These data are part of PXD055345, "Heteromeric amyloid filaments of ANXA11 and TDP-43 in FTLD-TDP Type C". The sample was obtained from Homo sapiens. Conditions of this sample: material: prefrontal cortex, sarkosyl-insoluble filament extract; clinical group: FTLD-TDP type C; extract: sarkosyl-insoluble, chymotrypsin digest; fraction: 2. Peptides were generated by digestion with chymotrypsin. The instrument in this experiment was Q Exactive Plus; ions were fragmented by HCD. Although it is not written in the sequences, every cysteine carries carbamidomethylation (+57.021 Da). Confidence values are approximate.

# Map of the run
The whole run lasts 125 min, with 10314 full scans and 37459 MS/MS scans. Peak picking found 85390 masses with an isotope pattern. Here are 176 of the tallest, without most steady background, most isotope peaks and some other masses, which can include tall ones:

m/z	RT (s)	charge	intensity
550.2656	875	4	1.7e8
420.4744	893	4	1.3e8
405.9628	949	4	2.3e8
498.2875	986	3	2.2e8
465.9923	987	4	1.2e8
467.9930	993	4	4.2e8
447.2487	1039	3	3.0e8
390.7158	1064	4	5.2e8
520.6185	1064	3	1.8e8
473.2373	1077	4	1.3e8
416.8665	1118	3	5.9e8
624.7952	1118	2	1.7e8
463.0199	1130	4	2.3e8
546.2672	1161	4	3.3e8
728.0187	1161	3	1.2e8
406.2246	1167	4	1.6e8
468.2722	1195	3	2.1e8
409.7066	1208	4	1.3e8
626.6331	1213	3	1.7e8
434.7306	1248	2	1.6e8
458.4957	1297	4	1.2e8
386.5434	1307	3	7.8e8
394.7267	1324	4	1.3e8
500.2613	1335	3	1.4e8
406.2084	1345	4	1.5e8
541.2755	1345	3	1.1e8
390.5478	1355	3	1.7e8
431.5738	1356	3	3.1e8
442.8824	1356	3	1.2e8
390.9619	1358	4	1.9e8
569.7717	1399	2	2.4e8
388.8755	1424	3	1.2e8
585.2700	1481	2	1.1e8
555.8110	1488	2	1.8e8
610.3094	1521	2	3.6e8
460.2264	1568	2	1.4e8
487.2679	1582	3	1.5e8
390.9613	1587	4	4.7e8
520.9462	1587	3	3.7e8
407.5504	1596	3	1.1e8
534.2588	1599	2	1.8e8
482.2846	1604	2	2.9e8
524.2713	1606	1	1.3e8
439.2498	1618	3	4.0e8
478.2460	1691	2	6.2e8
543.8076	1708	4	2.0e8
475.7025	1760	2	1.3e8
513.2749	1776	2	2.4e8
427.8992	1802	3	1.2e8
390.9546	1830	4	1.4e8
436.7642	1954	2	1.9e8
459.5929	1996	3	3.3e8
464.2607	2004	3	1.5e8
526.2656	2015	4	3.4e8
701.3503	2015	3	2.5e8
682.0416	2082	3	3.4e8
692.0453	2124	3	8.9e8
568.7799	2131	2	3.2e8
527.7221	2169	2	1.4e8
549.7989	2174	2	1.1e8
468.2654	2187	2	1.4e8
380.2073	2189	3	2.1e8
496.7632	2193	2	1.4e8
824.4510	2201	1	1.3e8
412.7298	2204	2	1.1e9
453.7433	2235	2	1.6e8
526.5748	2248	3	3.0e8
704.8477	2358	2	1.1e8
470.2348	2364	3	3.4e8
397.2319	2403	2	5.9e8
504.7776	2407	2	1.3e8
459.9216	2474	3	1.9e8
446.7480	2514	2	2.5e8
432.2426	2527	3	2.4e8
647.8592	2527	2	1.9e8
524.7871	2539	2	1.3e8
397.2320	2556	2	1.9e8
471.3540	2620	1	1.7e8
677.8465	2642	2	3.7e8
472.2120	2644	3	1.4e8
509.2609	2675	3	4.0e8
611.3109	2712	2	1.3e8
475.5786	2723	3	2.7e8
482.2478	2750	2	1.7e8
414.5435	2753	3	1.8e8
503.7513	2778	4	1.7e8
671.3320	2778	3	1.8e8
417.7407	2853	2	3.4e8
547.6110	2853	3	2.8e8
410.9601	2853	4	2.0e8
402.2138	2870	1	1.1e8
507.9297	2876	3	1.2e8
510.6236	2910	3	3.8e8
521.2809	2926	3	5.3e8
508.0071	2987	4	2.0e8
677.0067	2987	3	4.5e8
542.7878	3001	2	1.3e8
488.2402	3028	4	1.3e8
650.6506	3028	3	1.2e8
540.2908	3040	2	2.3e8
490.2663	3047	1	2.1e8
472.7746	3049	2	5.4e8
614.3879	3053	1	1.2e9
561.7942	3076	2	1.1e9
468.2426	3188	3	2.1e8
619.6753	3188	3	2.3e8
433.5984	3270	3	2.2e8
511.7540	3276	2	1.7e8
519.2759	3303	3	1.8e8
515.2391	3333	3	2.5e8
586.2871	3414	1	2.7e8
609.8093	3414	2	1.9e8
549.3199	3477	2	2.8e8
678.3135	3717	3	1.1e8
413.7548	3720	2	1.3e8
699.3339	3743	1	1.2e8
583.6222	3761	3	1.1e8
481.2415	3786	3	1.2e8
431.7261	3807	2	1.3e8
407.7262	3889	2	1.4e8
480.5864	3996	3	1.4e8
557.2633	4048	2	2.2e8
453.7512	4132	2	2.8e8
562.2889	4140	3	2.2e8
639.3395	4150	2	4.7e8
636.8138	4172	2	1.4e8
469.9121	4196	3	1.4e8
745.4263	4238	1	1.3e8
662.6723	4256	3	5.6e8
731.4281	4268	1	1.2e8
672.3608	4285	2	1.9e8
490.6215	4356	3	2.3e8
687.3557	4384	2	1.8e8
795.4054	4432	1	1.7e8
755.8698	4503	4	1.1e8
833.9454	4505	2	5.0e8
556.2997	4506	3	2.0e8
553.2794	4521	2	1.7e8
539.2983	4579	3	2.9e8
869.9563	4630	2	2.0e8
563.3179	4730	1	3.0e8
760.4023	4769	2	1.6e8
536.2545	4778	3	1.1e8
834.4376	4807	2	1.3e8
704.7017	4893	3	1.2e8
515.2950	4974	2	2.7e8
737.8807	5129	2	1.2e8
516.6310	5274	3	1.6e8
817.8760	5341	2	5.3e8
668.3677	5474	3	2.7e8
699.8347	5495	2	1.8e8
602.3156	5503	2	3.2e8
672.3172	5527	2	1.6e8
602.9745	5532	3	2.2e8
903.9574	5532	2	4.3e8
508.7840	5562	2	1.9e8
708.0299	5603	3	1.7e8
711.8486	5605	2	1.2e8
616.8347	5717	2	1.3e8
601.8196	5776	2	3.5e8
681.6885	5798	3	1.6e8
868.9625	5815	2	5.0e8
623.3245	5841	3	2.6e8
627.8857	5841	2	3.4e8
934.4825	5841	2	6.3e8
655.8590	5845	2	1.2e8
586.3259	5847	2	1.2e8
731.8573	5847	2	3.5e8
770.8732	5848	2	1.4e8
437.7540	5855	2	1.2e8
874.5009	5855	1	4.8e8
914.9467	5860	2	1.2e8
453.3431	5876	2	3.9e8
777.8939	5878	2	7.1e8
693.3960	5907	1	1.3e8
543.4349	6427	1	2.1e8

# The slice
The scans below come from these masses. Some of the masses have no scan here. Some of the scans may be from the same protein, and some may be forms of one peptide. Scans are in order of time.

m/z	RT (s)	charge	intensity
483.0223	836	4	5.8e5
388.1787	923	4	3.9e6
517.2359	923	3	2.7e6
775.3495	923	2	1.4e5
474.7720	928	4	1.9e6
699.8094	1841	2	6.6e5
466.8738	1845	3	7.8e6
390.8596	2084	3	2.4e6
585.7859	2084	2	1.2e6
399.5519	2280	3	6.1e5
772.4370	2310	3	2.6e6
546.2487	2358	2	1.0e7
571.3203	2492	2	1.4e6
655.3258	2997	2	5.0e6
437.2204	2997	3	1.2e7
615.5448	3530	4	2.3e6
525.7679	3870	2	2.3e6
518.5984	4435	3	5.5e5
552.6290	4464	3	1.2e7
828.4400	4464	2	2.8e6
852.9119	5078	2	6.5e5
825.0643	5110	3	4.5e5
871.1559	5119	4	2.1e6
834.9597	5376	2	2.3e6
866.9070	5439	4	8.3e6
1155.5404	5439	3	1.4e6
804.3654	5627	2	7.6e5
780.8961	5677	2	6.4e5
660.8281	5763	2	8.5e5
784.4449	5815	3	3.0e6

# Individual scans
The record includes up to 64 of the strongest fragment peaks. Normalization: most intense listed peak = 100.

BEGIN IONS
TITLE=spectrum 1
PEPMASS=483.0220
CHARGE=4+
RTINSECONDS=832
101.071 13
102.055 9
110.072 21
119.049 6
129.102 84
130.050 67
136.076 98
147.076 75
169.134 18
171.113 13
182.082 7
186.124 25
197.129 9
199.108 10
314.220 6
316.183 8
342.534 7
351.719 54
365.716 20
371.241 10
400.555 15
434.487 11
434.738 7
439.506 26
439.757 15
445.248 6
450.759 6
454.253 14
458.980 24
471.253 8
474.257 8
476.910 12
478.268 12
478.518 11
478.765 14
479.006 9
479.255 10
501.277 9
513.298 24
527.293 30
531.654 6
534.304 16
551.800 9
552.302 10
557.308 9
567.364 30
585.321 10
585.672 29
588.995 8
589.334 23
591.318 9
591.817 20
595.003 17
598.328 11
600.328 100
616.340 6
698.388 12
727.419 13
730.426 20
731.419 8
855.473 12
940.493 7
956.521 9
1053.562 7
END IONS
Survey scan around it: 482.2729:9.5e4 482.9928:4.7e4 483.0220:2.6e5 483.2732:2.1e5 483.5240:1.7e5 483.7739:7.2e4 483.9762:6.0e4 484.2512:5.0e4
Assignments: nothing assigned
Assignment: no reliable match

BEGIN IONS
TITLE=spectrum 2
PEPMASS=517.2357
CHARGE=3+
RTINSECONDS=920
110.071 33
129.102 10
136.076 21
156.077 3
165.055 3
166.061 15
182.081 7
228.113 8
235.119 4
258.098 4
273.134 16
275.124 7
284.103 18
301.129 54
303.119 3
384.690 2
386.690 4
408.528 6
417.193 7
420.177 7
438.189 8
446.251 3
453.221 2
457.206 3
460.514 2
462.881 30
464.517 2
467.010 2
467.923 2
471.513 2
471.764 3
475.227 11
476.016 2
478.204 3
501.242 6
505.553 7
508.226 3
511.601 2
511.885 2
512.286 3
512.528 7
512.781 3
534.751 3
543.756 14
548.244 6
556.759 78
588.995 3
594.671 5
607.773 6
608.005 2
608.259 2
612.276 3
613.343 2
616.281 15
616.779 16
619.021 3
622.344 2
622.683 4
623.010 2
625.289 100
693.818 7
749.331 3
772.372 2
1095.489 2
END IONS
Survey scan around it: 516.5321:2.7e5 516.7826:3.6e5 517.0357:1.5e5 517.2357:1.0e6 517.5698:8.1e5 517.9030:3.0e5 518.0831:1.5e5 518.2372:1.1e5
Assignments: 182.081: y1+ +Y, 501.242: y3+ +RY, 772.372: y5+ +RD, 386.690: y5++, 556.759: y8++ +PQD, 625.289: y9++ +H, 417.193: y9+++, 693.818: y10++ +H, 462.881: y10+++, 301.129: b2+ +YH, 438.189: b3+ +H, 1095.489: y8-NH3+, 548.244: y8-NH3++, 616.779: y9-NH3++, 420.177: b3-H2O+, 273.134: a2+, 235.119: int HP, 275.124: int HH, 478.204: int HPQD, 612.276: int PQDRD, 110.071: imm H, 136.076: imm Y
Assignment: YHHPQDRDRYY
ID confidence: 0.99
Not ruled out: none
Protein: Heterogeneous nuclear ribonucleoprotein U-like protein 2 (HNRNPUL2, Q1KMD3)

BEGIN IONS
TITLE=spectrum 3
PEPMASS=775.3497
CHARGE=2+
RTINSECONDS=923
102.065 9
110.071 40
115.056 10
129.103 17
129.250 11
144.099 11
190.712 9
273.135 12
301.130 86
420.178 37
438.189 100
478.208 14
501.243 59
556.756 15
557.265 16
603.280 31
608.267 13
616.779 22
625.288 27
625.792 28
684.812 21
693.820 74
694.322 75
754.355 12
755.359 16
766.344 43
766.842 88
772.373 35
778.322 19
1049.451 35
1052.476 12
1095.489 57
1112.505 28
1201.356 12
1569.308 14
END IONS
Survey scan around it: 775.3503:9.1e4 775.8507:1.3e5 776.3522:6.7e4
Same neutral mass as scan 2, at another charge and at about the same time. The peaks in common include that scan's b2+, b3+, y3+, y5+, y8++, y9++ and y10++.
Assignments: 501.243: y3+ +RYY, 772.373: y5+ +RD, 1112.505: y8+ +PQD, 556.756: y8++, 625.288: y9++ +H, 693.820: y10++ +H, 301.130: b2+ +YH, 438.189: b3+ +H, 778.322: b6+ +PQD, 1049.451: b8+ +RD, 603.280: b9++ +R, 684.812: b10++ +Y, 754.355: y5-H2O+, 755.359: y5-NH3+, 1095.489: y8-NH3+, 616.779: y9-NH3++, 420.178: b3-H2O+, 273.135: a2+, 766.344: precursor-H2O++, 766.842: precursor-NH3++, 110.071: imm H, 625.792: y9++ 13C, 694.322: y10++ 13C
Assignment: YHHPQDRDRYY
ID confidence: 0.99
Not ruled out: none
Protein: Heterogeneous nuclear ribonucleoprotein U-like protein 2 (HNRNPUL2, Q1KMD3)

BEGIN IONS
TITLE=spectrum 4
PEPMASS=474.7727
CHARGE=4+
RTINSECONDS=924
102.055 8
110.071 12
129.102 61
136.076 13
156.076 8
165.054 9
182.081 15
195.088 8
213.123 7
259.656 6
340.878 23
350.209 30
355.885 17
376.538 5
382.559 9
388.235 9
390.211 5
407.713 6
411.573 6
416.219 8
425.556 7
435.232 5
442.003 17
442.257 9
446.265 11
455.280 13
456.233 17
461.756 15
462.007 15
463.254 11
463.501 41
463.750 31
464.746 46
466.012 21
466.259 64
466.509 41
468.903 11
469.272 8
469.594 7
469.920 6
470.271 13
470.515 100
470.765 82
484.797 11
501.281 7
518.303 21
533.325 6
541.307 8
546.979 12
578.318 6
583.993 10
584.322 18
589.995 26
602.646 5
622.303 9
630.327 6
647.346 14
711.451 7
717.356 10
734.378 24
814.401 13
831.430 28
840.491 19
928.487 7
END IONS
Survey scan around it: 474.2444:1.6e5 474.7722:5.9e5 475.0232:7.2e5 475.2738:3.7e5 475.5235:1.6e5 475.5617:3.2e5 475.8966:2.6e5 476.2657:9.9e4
Assignments: 390.211: y3+ +RTN, 518.303: y4+ +K, 259.656: y4++, 647.346: y5+ +E, 734.378: y6+ +S, 831.430: y7+ +P, 416.219: y7++, 928.487: y8+ +P, 464.746: y8++, 546.979: y14+++, 589.995: y15+++ +E, 484.797: b8++, 533.325: b9++ +P, 355.885: b9+++, 388.235: b10+++ +P, 501.281: y4-NH3+, 717.356: y6-NH3+, 814.401: y7-NH3+, 456.233: y8-NH3++, 470.271: precursor-H2O++++, 470.515: precursor-NH3++++, 102.055: imm E, 470.765: precursor-NH3++++ 13C
Assignment: KEEARKLLPPSEKRTN
ID confidence: 0.99
Not ruled out: none
Protein: Heterogeneous nuclear ribonucleoprotein U-like protein 2 (HNRNPUL2, Q1KMD3)

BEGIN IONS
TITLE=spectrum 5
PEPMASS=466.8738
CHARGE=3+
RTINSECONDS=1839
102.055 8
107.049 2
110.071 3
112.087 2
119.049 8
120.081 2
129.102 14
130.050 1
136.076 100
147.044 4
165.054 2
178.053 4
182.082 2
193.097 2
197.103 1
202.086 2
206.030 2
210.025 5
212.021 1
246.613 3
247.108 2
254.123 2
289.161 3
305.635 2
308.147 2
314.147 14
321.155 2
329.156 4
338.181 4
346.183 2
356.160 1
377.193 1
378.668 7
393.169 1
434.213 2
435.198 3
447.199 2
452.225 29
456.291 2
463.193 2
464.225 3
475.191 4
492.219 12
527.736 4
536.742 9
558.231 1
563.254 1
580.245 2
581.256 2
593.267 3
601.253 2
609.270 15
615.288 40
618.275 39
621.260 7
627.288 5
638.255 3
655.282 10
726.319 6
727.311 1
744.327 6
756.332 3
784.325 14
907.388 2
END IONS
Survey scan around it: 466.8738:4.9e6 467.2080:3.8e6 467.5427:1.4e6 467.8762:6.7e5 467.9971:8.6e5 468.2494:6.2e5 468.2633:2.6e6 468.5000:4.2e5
Assignments: 182.082: y1+ +Y, 338.181: y2+ +R, 452.225: y3+ +N, 615.288: y4+ +Y, 308.147: y4++, 744.327: y5+ +E, 907.388: y6+ +Y, 618.275: y9++ +GRD, 377.193: b3+ +YGR, 492.219: b4+ +D, 246.613: b4++, 655.282: b5+ +Y, 784.325: b6+ +E, 609.270: b9++ +YNR, 321.155: y2-NH3+, 434.213: y3-H2O+, 435.198: y3-NH3+, 726.319: y5-H2O+, 581.256: y8-NH3++, 475.191: b4-NH3+, 638.255: b5-NH3+, 193.097: a2+, 464.225: a4+, 627.288: a5+, 756.332: a6+, 329.156: int GRD, 563.254: int EYNR, 102.055: imm E, 112.087: imm R-NH3, 136.076: imm Y
Assignment: YGRDYEYNRY
ID confidence: 0.99
Not ruled out: none
Protein: Heterogeneous nuclear ribonucleoprotein U-like protein 2 (HNRNPUL2, Q1KMD3)

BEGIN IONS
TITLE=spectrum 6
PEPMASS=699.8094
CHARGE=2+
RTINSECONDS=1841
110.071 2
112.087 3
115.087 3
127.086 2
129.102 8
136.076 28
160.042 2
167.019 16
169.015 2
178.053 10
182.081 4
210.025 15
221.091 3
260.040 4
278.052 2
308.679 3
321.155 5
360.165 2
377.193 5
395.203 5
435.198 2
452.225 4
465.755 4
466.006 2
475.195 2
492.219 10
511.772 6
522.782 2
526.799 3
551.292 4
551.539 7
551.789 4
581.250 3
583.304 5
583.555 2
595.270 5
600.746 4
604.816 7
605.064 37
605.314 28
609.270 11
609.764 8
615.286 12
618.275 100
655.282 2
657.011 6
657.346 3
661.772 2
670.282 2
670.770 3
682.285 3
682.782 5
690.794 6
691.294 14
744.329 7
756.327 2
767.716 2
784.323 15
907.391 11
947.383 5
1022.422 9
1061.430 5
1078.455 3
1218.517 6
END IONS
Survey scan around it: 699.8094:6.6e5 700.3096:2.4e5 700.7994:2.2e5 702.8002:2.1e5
The same neutral mass as scan 5, at another charge and at about the same time. Recurring here: scan 5's b6+, b9++, y1+, y3+, y4+, y5+, y6+ and y9++.
Assignments: 182.081: y1+ +Y, 452.225: y3+ +NR, 615.286: y4+ +Y, 744.329: y5+ +E, 907.391: y6+ +Y, 1022.422: y7+ +D, 618.275: y9++ +GR, 221.091: b2+ +YG, 377.193: b3+ +R, 492.219: b4+ +D, 655.282: b5+ +Y, 784.323: b6+ +E, 947.383: b7+ +Y, 1061.430: b8+ +N, 609.270: b9++ +R, 321.155: y2-NH3+, 435.198: y3-NH3+, 581.250: y8-NH3++, 1218.517: y9-NH3+, 609.764: y9-NH3++, 360.165: b3-NH3+, 475.195: b4-NH3+, 756.327: a6+, 690.794: precursor-H2O++, 691.294: precursor-NH3++, 112.087: imm R-NH3, 136.076: imm Y
Assignment: YGRDYEYNRY
ID confidence: 0.99
Not ruled out: none
Protein: Heterogeneous nuclear ribonucleoprotein U-like protein 2 (HNRNPUL2, Q1KMD3)

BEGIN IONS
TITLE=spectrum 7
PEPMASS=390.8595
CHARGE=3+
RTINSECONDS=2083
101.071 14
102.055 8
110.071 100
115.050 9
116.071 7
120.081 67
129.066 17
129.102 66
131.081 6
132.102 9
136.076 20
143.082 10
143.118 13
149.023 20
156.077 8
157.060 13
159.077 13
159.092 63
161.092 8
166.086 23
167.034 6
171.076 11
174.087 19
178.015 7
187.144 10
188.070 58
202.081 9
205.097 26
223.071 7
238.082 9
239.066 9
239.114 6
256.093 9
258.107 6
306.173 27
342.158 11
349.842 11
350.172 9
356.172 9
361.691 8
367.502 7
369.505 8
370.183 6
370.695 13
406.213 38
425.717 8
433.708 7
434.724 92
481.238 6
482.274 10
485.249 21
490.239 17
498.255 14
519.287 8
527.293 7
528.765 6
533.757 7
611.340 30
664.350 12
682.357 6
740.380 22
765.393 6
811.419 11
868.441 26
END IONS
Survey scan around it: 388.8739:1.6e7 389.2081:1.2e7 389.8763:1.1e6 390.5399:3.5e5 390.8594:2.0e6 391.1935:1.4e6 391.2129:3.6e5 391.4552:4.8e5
Assignments: 205.097: y1+ +W, 342.158: y2+ +H, 498.255: y3+ +R, 611.340: y4+ +L, 306.173: y4++, 740.380: y5+ +E, 370.695: y5++, 811.419: y6+ +A, 406.213: y6++, 868.441: y7+ +G, 434.724: y7++, 485.249: y8++ +T, 528.765: y9++ +S, 202.081: b2+ +NS, 361.691: y5-H2O++, 425.717: y7-H2O++, 174.087: a2+, 101.071: int GA-CO, 129.066: int GA, 131.081: int TG-CO, 159.077: int TG, 258.107: int GAE, 102.055: imm E, 110.071: imm H, 159.092: imm W
Assignment: NSTGAELRHW
ID confidence: 0.99
Not ruled out: none
Protein: Synaptotagmin-1 (SYT1, P21579)

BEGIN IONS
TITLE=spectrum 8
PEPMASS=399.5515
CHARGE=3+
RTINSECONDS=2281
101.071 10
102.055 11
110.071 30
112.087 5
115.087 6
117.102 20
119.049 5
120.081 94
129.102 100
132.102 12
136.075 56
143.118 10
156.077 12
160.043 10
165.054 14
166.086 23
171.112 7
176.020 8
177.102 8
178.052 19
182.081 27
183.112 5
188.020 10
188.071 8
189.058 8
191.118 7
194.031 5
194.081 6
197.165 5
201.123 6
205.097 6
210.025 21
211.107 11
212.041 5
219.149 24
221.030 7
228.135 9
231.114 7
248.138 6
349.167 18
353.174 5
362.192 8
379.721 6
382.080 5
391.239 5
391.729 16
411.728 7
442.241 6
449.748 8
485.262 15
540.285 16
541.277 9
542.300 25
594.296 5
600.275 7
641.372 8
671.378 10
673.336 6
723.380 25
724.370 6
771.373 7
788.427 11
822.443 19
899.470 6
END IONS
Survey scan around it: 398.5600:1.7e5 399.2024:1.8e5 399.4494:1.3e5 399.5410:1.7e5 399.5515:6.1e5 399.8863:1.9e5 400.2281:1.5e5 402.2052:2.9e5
Assignments: nothing assigned
Assignment: no reliable match

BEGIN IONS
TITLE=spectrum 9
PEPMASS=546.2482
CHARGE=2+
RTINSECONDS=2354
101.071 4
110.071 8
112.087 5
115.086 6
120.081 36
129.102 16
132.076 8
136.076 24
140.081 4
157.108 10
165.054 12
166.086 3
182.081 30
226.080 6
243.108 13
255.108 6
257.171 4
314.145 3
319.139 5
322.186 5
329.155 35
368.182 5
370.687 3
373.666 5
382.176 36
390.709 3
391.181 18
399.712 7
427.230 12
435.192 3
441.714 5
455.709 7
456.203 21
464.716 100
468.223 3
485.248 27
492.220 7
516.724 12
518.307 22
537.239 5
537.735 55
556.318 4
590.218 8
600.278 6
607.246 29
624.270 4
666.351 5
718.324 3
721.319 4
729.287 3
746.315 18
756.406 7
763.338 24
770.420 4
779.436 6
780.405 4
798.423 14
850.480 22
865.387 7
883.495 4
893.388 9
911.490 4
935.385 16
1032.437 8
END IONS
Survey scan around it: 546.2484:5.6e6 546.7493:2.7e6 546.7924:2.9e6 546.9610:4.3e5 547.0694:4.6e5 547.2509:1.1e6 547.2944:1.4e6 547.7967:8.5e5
Assignments: 182.081: y1+ +Y, 485.248: y3+ +RF, 600.278: y4+ +D, 935.385: y7+ +GDY, 329.155: b3+ +RGD, 492.220: b4+ +Y, 607.246: b5+ +D, 763.338: b6+ +R, 382.176: b6++, 455.709: b7++ +F, 468.223: y3-NH3+, 590.218: b5-NH3+, 746.315: b6-NH3+, 373.666: b6-NH3++, 893.388: b7-NH3+, 537.239: precursor-H2O++, 537.735: precursor-NH3++, 112.087: imm R-NH3, 120.081: imm F, 136.076: imm Y
Assignment: RGDYDRFY
ID confidence: 0.99
Not ruled out: none
Protein: Heterogeneous nuclear ribonucleoprotein U-like protein 2 (HNRNPUL2, Q1KMD3)
Apparently also in the isolation window: NQAIRNTIY [z=2] - 243.108: b2+, 314.145: b3+, 427.230: b4+, 666.351: y5+, 779.436: y6+, 798.423: b7+, 850.480: y7+

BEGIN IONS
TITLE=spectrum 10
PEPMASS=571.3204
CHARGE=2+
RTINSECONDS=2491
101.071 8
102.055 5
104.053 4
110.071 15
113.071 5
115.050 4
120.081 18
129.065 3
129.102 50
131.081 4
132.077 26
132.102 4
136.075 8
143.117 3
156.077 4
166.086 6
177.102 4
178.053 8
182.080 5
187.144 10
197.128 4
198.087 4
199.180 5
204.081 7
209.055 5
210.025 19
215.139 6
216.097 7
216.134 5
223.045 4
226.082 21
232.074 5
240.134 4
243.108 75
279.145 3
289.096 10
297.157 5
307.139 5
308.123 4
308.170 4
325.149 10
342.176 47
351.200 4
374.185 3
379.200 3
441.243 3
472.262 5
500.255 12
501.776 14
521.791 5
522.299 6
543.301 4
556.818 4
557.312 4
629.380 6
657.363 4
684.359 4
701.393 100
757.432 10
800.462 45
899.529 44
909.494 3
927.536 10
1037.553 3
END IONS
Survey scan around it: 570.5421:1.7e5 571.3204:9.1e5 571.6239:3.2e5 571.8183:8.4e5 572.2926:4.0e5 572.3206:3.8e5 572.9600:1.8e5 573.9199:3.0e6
Assignments: 132.102: y1+ +L, 701.393: y6+, 351.200: y6++, 800.462: y7+ +V, 899.529: y8+ +V, 243.108: b2+ +NQ, 342.176: b3+ +V, 441.243: b4+ +V, 909.494: b8+, 215.139: y2-H2O+, 684.359: y6-NH3+, 226.082: b2-NH3+, 325.149: b3-NH3+, 197.128: int VP, 101.071: imm Q
Assignment: NQVVPNRTTL
ID confidence: 0.99
Not ruled out: none
Protein: Rho GTPase-activating protein 21 (ARHGAP21, Q5T5U3)

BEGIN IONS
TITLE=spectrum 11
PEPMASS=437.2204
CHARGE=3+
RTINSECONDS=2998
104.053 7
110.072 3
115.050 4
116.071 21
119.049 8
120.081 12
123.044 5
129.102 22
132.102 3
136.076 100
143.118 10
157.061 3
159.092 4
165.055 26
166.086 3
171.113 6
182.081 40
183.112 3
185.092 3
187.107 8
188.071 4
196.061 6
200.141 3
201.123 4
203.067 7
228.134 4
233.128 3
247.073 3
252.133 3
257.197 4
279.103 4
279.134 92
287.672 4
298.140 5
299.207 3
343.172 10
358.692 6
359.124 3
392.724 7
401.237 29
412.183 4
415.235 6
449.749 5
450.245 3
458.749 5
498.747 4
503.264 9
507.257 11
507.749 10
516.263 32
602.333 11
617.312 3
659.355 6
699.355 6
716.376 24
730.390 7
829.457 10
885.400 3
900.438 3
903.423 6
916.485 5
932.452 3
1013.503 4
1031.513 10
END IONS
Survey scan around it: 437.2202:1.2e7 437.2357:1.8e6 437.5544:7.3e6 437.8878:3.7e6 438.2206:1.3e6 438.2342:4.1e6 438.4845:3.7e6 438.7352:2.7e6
Assignments: 182.081: y1+ +Y, 279.134: y2+ +P, 257.197: b2+ +KK, 129.102: b2++, 503.264: b4+ +MD, 252.133: b4++, 602.333: b5+ +V, 659.355: b6+ +G, 716.376: b7+ +G, 358.692: b7++, 829.457: b8+ +L, 415.235: b8++, 916.485: b9+ +S, 458.749: b9++, 1031.513: b10+ +D, 516.263: b10++, 699.355: b7-NH3+, 449.749: b9-H2O++, 1013.503: b10-H2O+, 507.257: b10-H2O++, 507.749: b10-NH3++, 115.050: int GG, 143.118: int GL-CO, 171.113: int GL, 183.112: int LS-H2O, 201.123: int LS, 203.067: int SD, 228.134: int GGL, 247.073: int MD, 104.053: imm M, 136.076: imm Y
Assignment: KKMDVGGLSDPY
ID confidence: 0.99
Not ruled out: none
Protein: Synaptotagmin-1 (SYT1, P21579) (or a close relative)

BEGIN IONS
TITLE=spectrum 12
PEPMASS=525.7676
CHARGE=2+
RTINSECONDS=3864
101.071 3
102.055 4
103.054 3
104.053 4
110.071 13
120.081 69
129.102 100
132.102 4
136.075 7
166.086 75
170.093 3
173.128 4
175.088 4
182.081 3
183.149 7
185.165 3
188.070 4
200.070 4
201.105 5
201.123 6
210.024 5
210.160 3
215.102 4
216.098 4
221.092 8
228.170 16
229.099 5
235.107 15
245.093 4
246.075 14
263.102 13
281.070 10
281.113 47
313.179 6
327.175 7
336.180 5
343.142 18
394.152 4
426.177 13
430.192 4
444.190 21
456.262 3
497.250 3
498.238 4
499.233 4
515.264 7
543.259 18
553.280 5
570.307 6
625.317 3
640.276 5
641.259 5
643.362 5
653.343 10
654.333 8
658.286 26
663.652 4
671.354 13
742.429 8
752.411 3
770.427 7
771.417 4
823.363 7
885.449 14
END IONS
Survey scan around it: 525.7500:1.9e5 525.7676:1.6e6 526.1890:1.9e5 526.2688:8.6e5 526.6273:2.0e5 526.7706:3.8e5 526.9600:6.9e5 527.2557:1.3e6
Assignments: 166.086: y1+ +F, 281.113: y2+ +D, 823.363: y7+, 228.170: b2+ +KV, 456.262: b4+ +PM, 570.307: b5+ +N, 671.354: b6+ +T, 336.180: b6++, 770.427: b7+ +V, 885.449: b8+ +D, 263.102: y2-H2O+, 210.160: b2-H2O+, 553.280: b5-NH3+, 653.343: b6-H2O+, 654.333: b6-NH3+, 327.175: b6-H2O++, 752.411: b7-H2O+, 643.362: a6+, 742.429: a7+, 173.128: int TV-CO, 201.105: int PM-CO, 201.123: int TV, 215.102: int VD, 216.098: int NT, 229.099: int PM, 343.142: int PMN, 430.192: int NTVD, 444.190: int PMNT, 543.259: int PMNTV, 658.286: int PMNTVD, 104.053: imm M, 120.081: imm F
Assignment: KVPMNTVDF
ID confidence: 0.99
Not ruled out: none
Protein: Synaptotagmin-1 (SYT1, P21579)

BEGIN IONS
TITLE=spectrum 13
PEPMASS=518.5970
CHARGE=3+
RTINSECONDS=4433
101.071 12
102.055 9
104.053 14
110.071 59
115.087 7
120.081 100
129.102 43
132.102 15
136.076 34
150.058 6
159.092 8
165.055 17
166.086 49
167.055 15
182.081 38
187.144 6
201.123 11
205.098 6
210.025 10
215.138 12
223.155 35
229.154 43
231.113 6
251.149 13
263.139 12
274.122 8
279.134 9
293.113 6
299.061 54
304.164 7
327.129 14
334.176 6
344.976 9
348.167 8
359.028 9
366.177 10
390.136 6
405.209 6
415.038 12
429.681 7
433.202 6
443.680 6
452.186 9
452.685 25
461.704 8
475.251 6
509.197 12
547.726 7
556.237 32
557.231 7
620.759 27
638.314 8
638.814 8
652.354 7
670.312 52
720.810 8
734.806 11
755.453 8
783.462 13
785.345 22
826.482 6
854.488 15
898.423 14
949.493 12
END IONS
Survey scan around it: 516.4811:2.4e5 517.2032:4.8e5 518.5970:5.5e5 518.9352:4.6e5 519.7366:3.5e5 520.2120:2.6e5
Assignments: nothing assigned
Assignment: none found

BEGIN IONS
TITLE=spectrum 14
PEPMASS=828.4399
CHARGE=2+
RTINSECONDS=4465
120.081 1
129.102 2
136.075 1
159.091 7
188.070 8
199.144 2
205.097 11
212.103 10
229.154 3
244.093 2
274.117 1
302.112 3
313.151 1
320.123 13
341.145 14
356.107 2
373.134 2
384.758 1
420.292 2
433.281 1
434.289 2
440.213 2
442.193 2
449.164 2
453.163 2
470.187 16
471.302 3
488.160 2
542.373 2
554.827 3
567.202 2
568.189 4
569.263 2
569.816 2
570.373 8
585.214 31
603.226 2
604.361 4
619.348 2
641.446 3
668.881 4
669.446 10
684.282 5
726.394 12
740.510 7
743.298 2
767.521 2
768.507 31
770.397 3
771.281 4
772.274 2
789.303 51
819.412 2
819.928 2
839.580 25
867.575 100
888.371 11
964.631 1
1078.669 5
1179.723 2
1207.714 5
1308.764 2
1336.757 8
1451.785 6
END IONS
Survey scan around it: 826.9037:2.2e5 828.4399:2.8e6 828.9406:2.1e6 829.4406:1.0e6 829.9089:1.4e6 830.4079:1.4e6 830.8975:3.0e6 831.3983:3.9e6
Assignments: 205.097: y1+ +W, 320.123: y2+ +D, 449.164: y3+ +E, 789.303: y6+ +PNE, 888.371: y7+ +V, 471.302: b4+, 570.373: b5+ +V, 768.507: b7+ +VV, 384.758: b7++, 867.575: b8+ +V, 434.289: b8++, 964.631: b9+ +P, 1078.669: b10+ +N, 1207.714: b11+ +E, 604.361: b11++, 1336.757: b12+ +E, 668.881: b12++, 1451.785: b13+ +D, 726.394: b13++, 302.112: y2-H2O+, 772.274: y6-NH3+, 542.373: a5+, 740.510: a7+, 839.580: a8+, 1179.723: a11+, 1308.764: a12+, 819.928: precursor-NH3++, 199.144: int VV, 212.103: int PN, 244.093: int NE, 341.145: int PNE, 373.134: int NEE, 440.213: int VPNE, 470.187: int PNEE, 488.160: int NEED, 585.214: int PNEED, 159.091: imm W
Assignment: SRKVVVVVPNEEDW
ID confidence: 0.99
Not ruled out: none
Protein: Heterogeneous nuclear ribonucleoprotein U-like protein 2 (HNRNPUL2, Q1KMD3)

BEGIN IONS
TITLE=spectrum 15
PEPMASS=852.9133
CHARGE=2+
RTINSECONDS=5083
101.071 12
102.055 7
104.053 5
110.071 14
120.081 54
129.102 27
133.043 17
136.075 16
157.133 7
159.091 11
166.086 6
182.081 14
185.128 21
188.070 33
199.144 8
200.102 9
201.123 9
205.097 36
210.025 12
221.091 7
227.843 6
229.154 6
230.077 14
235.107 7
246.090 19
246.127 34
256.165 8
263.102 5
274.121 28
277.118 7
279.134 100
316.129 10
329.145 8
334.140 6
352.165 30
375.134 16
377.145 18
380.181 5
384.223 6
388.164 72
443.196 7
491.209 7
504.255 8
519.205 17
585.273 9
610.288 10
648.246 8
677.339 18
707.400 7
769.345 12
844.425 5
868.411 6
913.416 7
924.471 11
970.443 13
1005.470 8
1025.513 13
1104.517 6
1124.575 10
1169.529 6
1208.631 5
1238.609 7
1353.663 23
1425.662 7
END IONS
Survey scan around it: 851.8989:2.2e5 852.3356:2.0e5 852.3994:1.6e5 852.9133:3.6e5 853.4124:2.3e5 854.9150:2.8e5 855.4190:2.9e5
Assignments: 205.097: y1+ +W, 352.165: y2+ +F, 185.128: b2+ +IA, 256.165: b3+ +A, 384.223: b4+ +Q, 924.471: b9+, 1353.663: b13+, 677.339: b13++, 504.255: b10-H2O++, 157.133: a2+, 329.145: int VND, 377.145: int NDF, 101.071: imm Q, 102.055: imm E, 120.081: imm F, 159.091: imm W
Assignment: IAAQGPKEETVNDFW
ID confidence: 0.99
Not ruled out: none
Protein: Receptor-type tyrosine-protein phosphatase alpha (PTPRA, P18433)

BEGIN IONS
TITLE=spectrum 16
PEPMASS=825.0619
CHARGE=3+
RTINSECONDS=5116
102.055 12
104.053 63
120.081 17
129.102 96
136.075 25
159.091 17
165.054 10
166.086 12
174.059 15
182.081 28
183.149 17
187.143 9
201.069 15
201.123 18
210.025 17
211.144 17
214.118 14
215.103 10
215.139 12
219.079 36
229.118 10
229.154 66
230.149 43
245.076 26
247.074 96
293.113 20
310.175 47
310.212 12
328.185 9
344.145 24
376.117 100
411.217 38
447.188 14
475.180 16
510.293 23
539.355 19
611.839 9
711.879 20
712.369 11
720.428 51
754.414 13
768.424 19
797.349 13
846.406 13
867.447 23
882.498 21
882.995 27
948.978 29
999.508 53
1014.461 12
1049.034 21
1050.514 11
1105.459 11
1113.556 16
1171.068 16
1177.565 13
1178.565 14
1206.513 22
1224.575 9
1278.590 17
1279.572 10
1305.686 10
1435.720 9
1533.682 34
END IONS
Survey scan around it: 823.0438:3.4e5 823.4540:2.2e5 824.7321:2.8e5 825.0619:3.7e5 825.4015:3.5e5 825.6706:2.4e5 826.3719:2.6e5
Assignments: 182.081: y1+ +Y, 310.175: y2+ +K, 411.217: y3+ +T, 510.293: y4+ +V, 720.428: y6+ +PI, 1305.686: y11+, 867.447: y15++, 948.978: y16++ +Y, 999.508: y17++ +T, 1049.034: y18++ +V, 1113.556: y19++ +E, 1171.068: y20++ +D, 247.074: b2+ +MD, 376.117: b3+ +E, 475.180: b4+ +V, 219.079: a2+, 447.188: a4+, 183.149: int PI-CO, 201.123: int VT, 211.144: int PI, 229.118: int EV, 230.149: int TK, 245.076: int DE, 310.212: int PIV, 344.145: int DEV, 539.355: int PIVTK, 102.055: imm E, 104.053: imm M, 136.075: imm Y
Assignment: MDEVTYGELEKEEAQPIVTKY via the M+1 peak
ID confidence: 0.90
Not ruled out: none
Protein: Heterogeneous nuclear ribonucleoprotein U-like protein 2 (HNRNPUL2, Q1KMD3)

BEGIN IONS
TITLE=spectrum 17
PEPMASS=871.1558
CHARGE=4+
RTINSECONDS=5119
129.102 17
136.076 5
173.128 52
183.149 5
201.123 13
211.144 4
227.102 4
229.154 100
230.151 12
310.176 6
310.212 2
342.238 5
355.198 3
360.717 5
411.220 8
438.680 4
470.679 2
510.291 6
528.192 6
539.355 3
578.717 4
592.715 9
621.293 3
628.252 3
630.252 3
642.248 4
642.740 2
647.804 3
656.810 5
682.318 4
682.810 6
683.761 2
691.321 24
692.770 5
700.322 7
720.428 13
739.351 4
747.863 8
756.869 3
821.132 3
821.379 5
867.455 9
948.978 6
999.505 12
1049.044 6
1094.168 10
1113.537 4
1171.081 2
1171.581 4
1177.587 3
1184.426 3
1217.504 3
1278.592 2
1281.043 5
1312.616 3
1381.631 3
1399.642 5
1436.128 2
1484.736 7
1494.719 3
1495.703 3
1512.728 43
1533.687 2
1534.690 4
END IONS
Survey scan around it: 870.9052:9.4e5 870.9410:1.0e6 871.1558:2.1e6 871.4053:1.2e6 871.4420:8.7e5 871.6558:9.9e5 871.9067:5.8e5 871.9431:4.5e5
Assignments: 310.176: y2+ +KY, 411.220: y3+ +T, 510.291: y4+ +V, 720.428: y6+ +PI, 360.717: y6++, 867.455: y15++, 948.978: y16++ +Y, 999.505: y17++ +T, 1049.044: y18++ +V, 1171.081: y20++ +DE, 1094.168: y27+++, 201.123: b2+ +SL, 628.252: b10++, 692.770: b11++ +E, 683.761: b11-H2O++, 173.128: a2+, 310.212: int PIV, 355.198: int PEK, 539.355: int PIVTK, 630.252: int PEKCD, 136.076: imm Y, 1171.581: y20++ 13C
Assignment: SLPEKCDYM[Oxidation]DEVTYGELEKEEAQPIVTKY via the M+1 peak
ID confidence: 0.90
Not ruled out: none
Protein: Heterogeneous nuclear ribonucleoprotein U-like protein 2 (HNRNPUL2, Q1KMD3)

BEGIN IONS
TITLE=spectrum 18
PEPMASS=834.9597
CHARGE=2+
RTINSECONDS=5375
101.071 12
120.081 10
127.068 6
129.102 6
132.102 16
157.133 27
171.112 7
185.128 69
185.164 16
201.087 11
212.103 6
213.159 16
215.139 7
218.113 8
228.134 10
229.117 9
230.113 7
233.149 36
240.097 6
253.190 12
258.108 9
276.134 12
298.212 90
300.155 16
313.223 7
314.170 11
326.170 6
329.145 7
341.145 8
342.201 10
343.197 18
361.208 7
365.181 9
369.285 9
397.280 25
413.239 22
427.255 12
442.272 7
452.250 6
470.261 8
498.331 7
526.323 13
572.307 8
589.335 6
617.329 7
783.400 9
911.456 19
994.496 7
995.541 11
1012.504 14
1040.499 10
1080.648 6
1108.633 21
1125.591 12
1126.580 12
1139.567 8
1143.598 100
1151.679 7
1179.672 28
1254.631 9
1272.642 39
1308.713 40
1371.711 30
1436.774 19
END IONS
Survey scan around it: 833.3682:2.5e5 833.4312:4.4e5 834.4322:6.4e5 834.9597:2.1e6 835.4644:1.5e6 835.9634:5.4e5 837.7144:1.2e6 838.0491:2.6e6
Assignments: nothing assigned
Assignment: none found

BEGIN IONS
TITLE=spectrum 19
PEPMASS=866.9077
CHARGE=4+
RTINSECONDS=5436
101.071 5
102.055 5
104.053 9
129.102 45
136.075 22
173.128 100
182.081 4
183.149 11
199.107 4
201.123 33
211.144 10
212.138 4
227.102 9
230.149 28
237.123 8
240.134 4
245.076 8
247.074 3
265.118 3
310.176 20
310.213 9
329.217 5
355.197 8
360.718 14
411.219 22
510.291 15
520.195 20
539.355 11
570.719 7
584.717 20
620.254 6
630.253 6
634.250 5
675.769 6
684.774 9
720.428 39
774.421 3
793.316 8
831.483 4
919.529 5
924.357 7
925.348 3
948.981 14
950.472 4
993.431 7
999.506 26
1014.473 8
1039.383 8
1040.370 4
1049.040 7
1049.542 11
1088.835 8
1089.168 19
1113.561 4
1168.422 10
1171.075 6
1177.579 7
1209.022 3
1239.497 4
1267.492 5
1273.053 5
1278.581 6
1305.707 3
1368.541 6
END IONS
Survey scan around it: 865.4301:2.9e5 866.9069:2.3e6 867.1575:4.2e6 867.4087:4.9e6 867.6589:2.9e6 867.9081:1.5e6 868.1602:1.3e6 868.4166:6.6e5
Assignments: 182.081: y1+ +Y, 310.176: y2+ +K, 411.219: y3+ +T, 510.291: y4+ +V, 720.428: y6+ +PI, 360.718: y6++, 919.529: y8+ +AQ, 1305.707: y11+ +KEE, 774.421: y13++ +LE, 948.981: y16++ +YGE, 999.506: y17++ +T, 1049.040: y18++ +V, 1113.561: y19++ +E, 1171.075: y20++ +D, 1088.835: y27+++, 201.123: b2+ +SL, 993.431: b8+, 1239.497: b10+ +MD, 620.254: b10++, 1368.541: b11+ +E, 684.774: b11++, 1209.022: b20++, 675.769: b11-H2O++, 173.128: a2+, 183.149: int LP-CO, 199.107: int PE-CO, 211.144: int LP, 212.138: int TK-H2O, 227.102: int PE, 230.149: int TK, 237.123: int TY-CO, 245.076: int DE, 247.074: int MD, 265.118: int TY, 310.213: int PIV, 329.217: int VTK, 355.197: int PEK, 539.355: int PIVTK, 630.253: int PEKCD, 793.316: int PEKCDY, 101.071: imm Q, 102.055: imm E, 104.053: imm M, 136.075: imm Y, 1049.542: y18++ 13C, 1089.168: y27+++ 13C
Assignment: SLPEKCDYMDEVTYGELEKEEAQPIVTKY
ID confidence: 0.99
Not ruled out: none
Protein: Heterogeneous nuclear ribonucleoprotein U-like protein 2 (HNRNPUL2, Q1KMD3)

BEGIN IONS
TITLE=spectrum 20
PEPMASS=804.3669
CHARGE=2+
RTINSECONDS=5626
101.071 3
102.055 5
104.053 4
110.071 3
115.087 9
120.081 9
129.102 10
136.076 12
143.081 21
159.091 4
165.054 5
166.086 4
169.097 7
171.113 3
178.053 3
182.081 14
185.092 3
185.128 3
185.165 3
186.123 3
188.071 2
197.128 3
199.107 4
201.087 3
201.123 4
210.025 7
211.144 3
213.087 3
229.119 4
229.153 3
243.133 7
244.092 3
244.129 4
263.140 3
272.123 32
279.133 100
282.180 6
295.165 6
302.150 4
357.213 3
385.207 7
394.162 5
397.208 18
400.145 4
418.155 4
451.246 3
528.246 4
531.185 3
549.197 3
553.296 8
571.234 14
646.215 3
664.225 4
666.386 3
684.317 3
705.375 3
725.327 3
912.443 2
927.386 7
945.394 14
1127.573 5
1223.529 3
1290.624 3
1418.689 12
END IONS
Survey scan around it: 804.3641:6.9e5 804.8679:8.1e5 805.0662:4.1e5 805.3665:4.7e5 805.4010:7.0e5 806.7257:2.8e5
Assignments: 182.081: y1+ +Y, 279.133: y2+ +P, 394.162: y3+ +D, 1223.529: y12+, 143.081: b2+ +AA, 272.123: b3+ +E, 385.207: b4+ +L, 553.296: b6+ +PA, 666.386: b7+ +L, 912.443: b9+ +DM, 115.087: a2+, 244.129: a3+, 357.213: a4+, 169.097: int PA, 185.092: int DP-CO, 185.128: int AL, 201.087: int AE, 201.123: int LD-CO, 211.144: int LP, 213.087: int DP, 229.119: int LD, 243.133: int EL, 282.180: int LPA, 397.208: int PALD, 528.246: int PALDM, 102.055: imm E, 104.053: imm M, 136.076: imm Y
Assignment: AAELPALDMGGTSDPY
ID confidence: 0.99
Not ruled out: none
Protein: Synaptotagmin-1 (SYT1, P21579) (or a close relative)

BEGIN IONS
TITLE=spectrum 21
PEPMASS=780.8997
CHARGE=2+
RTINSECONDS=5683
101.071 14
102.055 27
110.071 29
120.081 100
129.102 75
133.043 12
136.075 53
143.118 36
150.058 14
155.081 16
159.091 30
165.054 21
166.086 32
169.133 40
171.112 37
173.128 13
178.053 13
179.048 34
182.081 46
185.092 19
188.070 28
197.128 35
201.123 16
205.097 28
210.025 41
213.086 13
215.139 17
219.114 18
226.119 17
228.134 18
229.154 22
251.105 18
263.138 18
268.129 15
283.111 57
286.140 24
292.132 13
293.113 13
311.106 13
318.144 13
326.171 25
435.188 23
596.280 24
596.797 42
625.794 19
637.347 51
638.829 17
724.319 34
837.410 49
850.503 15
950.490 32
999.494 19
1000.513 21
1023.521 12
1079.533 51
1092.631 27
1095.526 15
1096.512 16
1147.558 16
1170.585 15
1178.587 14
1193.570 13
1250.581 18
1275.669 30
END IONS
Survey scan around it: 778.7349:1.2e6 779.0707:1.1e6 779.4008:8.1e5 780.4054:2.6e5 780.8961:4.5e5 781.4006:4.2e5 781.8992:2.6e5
Assignments: nothing assigned
Assignment: no confident match

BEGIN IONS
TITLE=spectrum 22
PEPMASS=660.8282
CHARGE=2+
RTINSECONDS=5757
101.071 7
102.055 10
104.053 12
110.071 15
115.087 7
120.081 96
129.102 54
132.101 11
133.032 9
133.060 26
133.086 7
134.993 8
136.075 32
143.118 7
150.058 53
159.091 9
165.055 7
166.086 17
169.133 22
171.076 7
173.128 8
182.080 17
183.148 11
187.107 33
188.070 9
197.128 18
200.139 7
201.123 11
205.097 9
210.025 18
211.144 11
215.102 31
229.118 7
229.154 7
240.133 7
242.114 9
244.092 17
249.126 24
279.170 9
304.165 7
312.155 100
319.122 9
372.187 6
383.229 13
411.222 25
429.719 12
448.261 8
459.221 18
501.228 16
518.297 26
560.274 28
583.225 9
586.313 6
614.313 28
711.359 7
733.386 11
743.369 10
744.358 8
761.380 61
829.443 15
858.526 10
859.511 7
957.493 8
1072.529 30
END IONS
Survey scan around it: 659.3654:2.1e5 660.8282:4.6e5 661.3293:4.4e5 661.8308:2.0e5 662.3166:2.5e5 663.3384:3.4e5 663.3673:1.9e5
Assignments: 150.058: y1+ +M, 249.126: y2+ +V, 560.274: y5+ +PVD, 244.092: b2+ +DQ, 372.187: b3+ +K, 501.228: b4+ +E, 614.313: b5+ +L, 761.380: b6+ +F, 429.719: b7++ +P, 957.493: b8+ +V, 1072.529: b9+ +D, 743.369: b6-H2O+, 744.358: b6-NH3+, 733.386: a6+, 312.155: int PVD, 411.222: int PVDV, 459.221: int FPVD, 518.297: int KELF, 101.071: imm Q, 102.055: imm E, 104.053: imm M, 120.081: imm F
Assignment: DQKELFPVDVM
ID confidence: 0.99
Not ruled out: none
Protein: Isobutyryl-CoA dehydrogenase, mitochondrial (ACAD8, Q9UKU7)

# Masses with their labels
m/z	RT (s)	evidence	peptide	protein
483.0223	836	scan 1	unlabelled	-
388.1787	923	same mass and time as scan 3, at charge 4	YHHPQDRDRYY	HNRNPUL2
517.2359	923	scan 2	YHHPQDRDRYY	HNRNPUL2
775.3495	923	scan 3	YHHPQDRDRYY	HNRNPUL2
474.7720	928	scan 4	KEEARKLLPPSEKRTN	HNRNPUL2
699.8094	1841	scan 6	YGRDYEYNRY	HNRNPUL2
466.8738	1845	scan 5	YGRDYEYNRY	HNRNPUL2
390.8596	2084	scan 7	NSTGAELRHW	SYT1
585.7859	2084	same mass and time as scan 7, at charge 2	NSTGAELRHW	SYT1
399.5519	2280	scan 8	unlabelled	-
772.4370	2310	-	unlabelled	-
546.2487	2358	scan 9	RGDYDRFY	HNRNPUL2
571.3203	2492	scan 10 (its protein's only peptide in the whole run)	NQVVPNRTTL	ARHGAP21 (rests on one peptide)
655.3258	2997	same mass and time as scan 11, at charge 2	KKMDVGGLSDPY	SYT1 (or a close relative)
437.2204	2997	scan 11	KKMDVGGLSDPY	SYT1 (or a close relative)
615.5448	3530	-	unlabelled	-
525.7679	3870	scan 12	KVPMNTVDF	SYT1
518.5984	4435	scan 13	unlabelled	-
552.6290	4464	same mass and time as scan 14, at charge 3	SRKVVVVVPNEEDW	HNRNPUL2
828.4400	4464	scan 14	SRKVVVVVPNEEDW	HNRNPUL2
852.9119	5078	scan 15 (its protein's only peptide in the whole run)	IAAQGPKEETVNDFW	PTPRA (rests on one peptide)
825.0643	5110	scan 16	MDEVTYGELEKEEAQPIVTKY via the M+1 peak	HNRNPUL2
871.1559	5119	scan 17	SLPEKCDYM[Oxidation]DEVTYGELEKEEAQPIVTKY via the M+1 peak	HNRNPUL2
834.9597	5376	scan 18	unlabelled	-
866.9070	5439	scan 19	SLPEKCDYMDEVTYGELEKEEAQPIVTKY	HNRNPUL2
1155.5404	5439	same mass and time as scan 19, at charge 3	SLPEKCDYMDEVTYGELEKEEAQPIVTKY	HNRNPUL2
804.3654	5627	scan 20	AAELPALDMGGTSDPY	SYT1 (or a close relative)
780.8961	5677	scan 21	unlabelled	-
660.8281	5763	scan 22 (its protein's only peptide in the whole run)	DQKELFPVDVM	ACAD8 (rests on one peptide)
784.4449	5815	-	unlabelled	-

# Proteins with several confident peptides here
- Scans 2, 3, 4, 5, 6, 9, 14, 16, 17 and 19: 7 peptides of Heterogeneous nuclear ribonucleoprotein U-like protein 2 (HNRNPUL2, Q1KMD3). These scans cover residues 556-569, 597-641, 695-711 and 727-737 of its 747 residues.
- Scans 7, 11, 12 and 20: 4 peptides of Synaptotagmin-1 (SYT1, P21579). These scans cover residues 166-181, 245-253, 301-312 and 382-391 of its 422 residues. 2 of the peptides could also come from a close relative.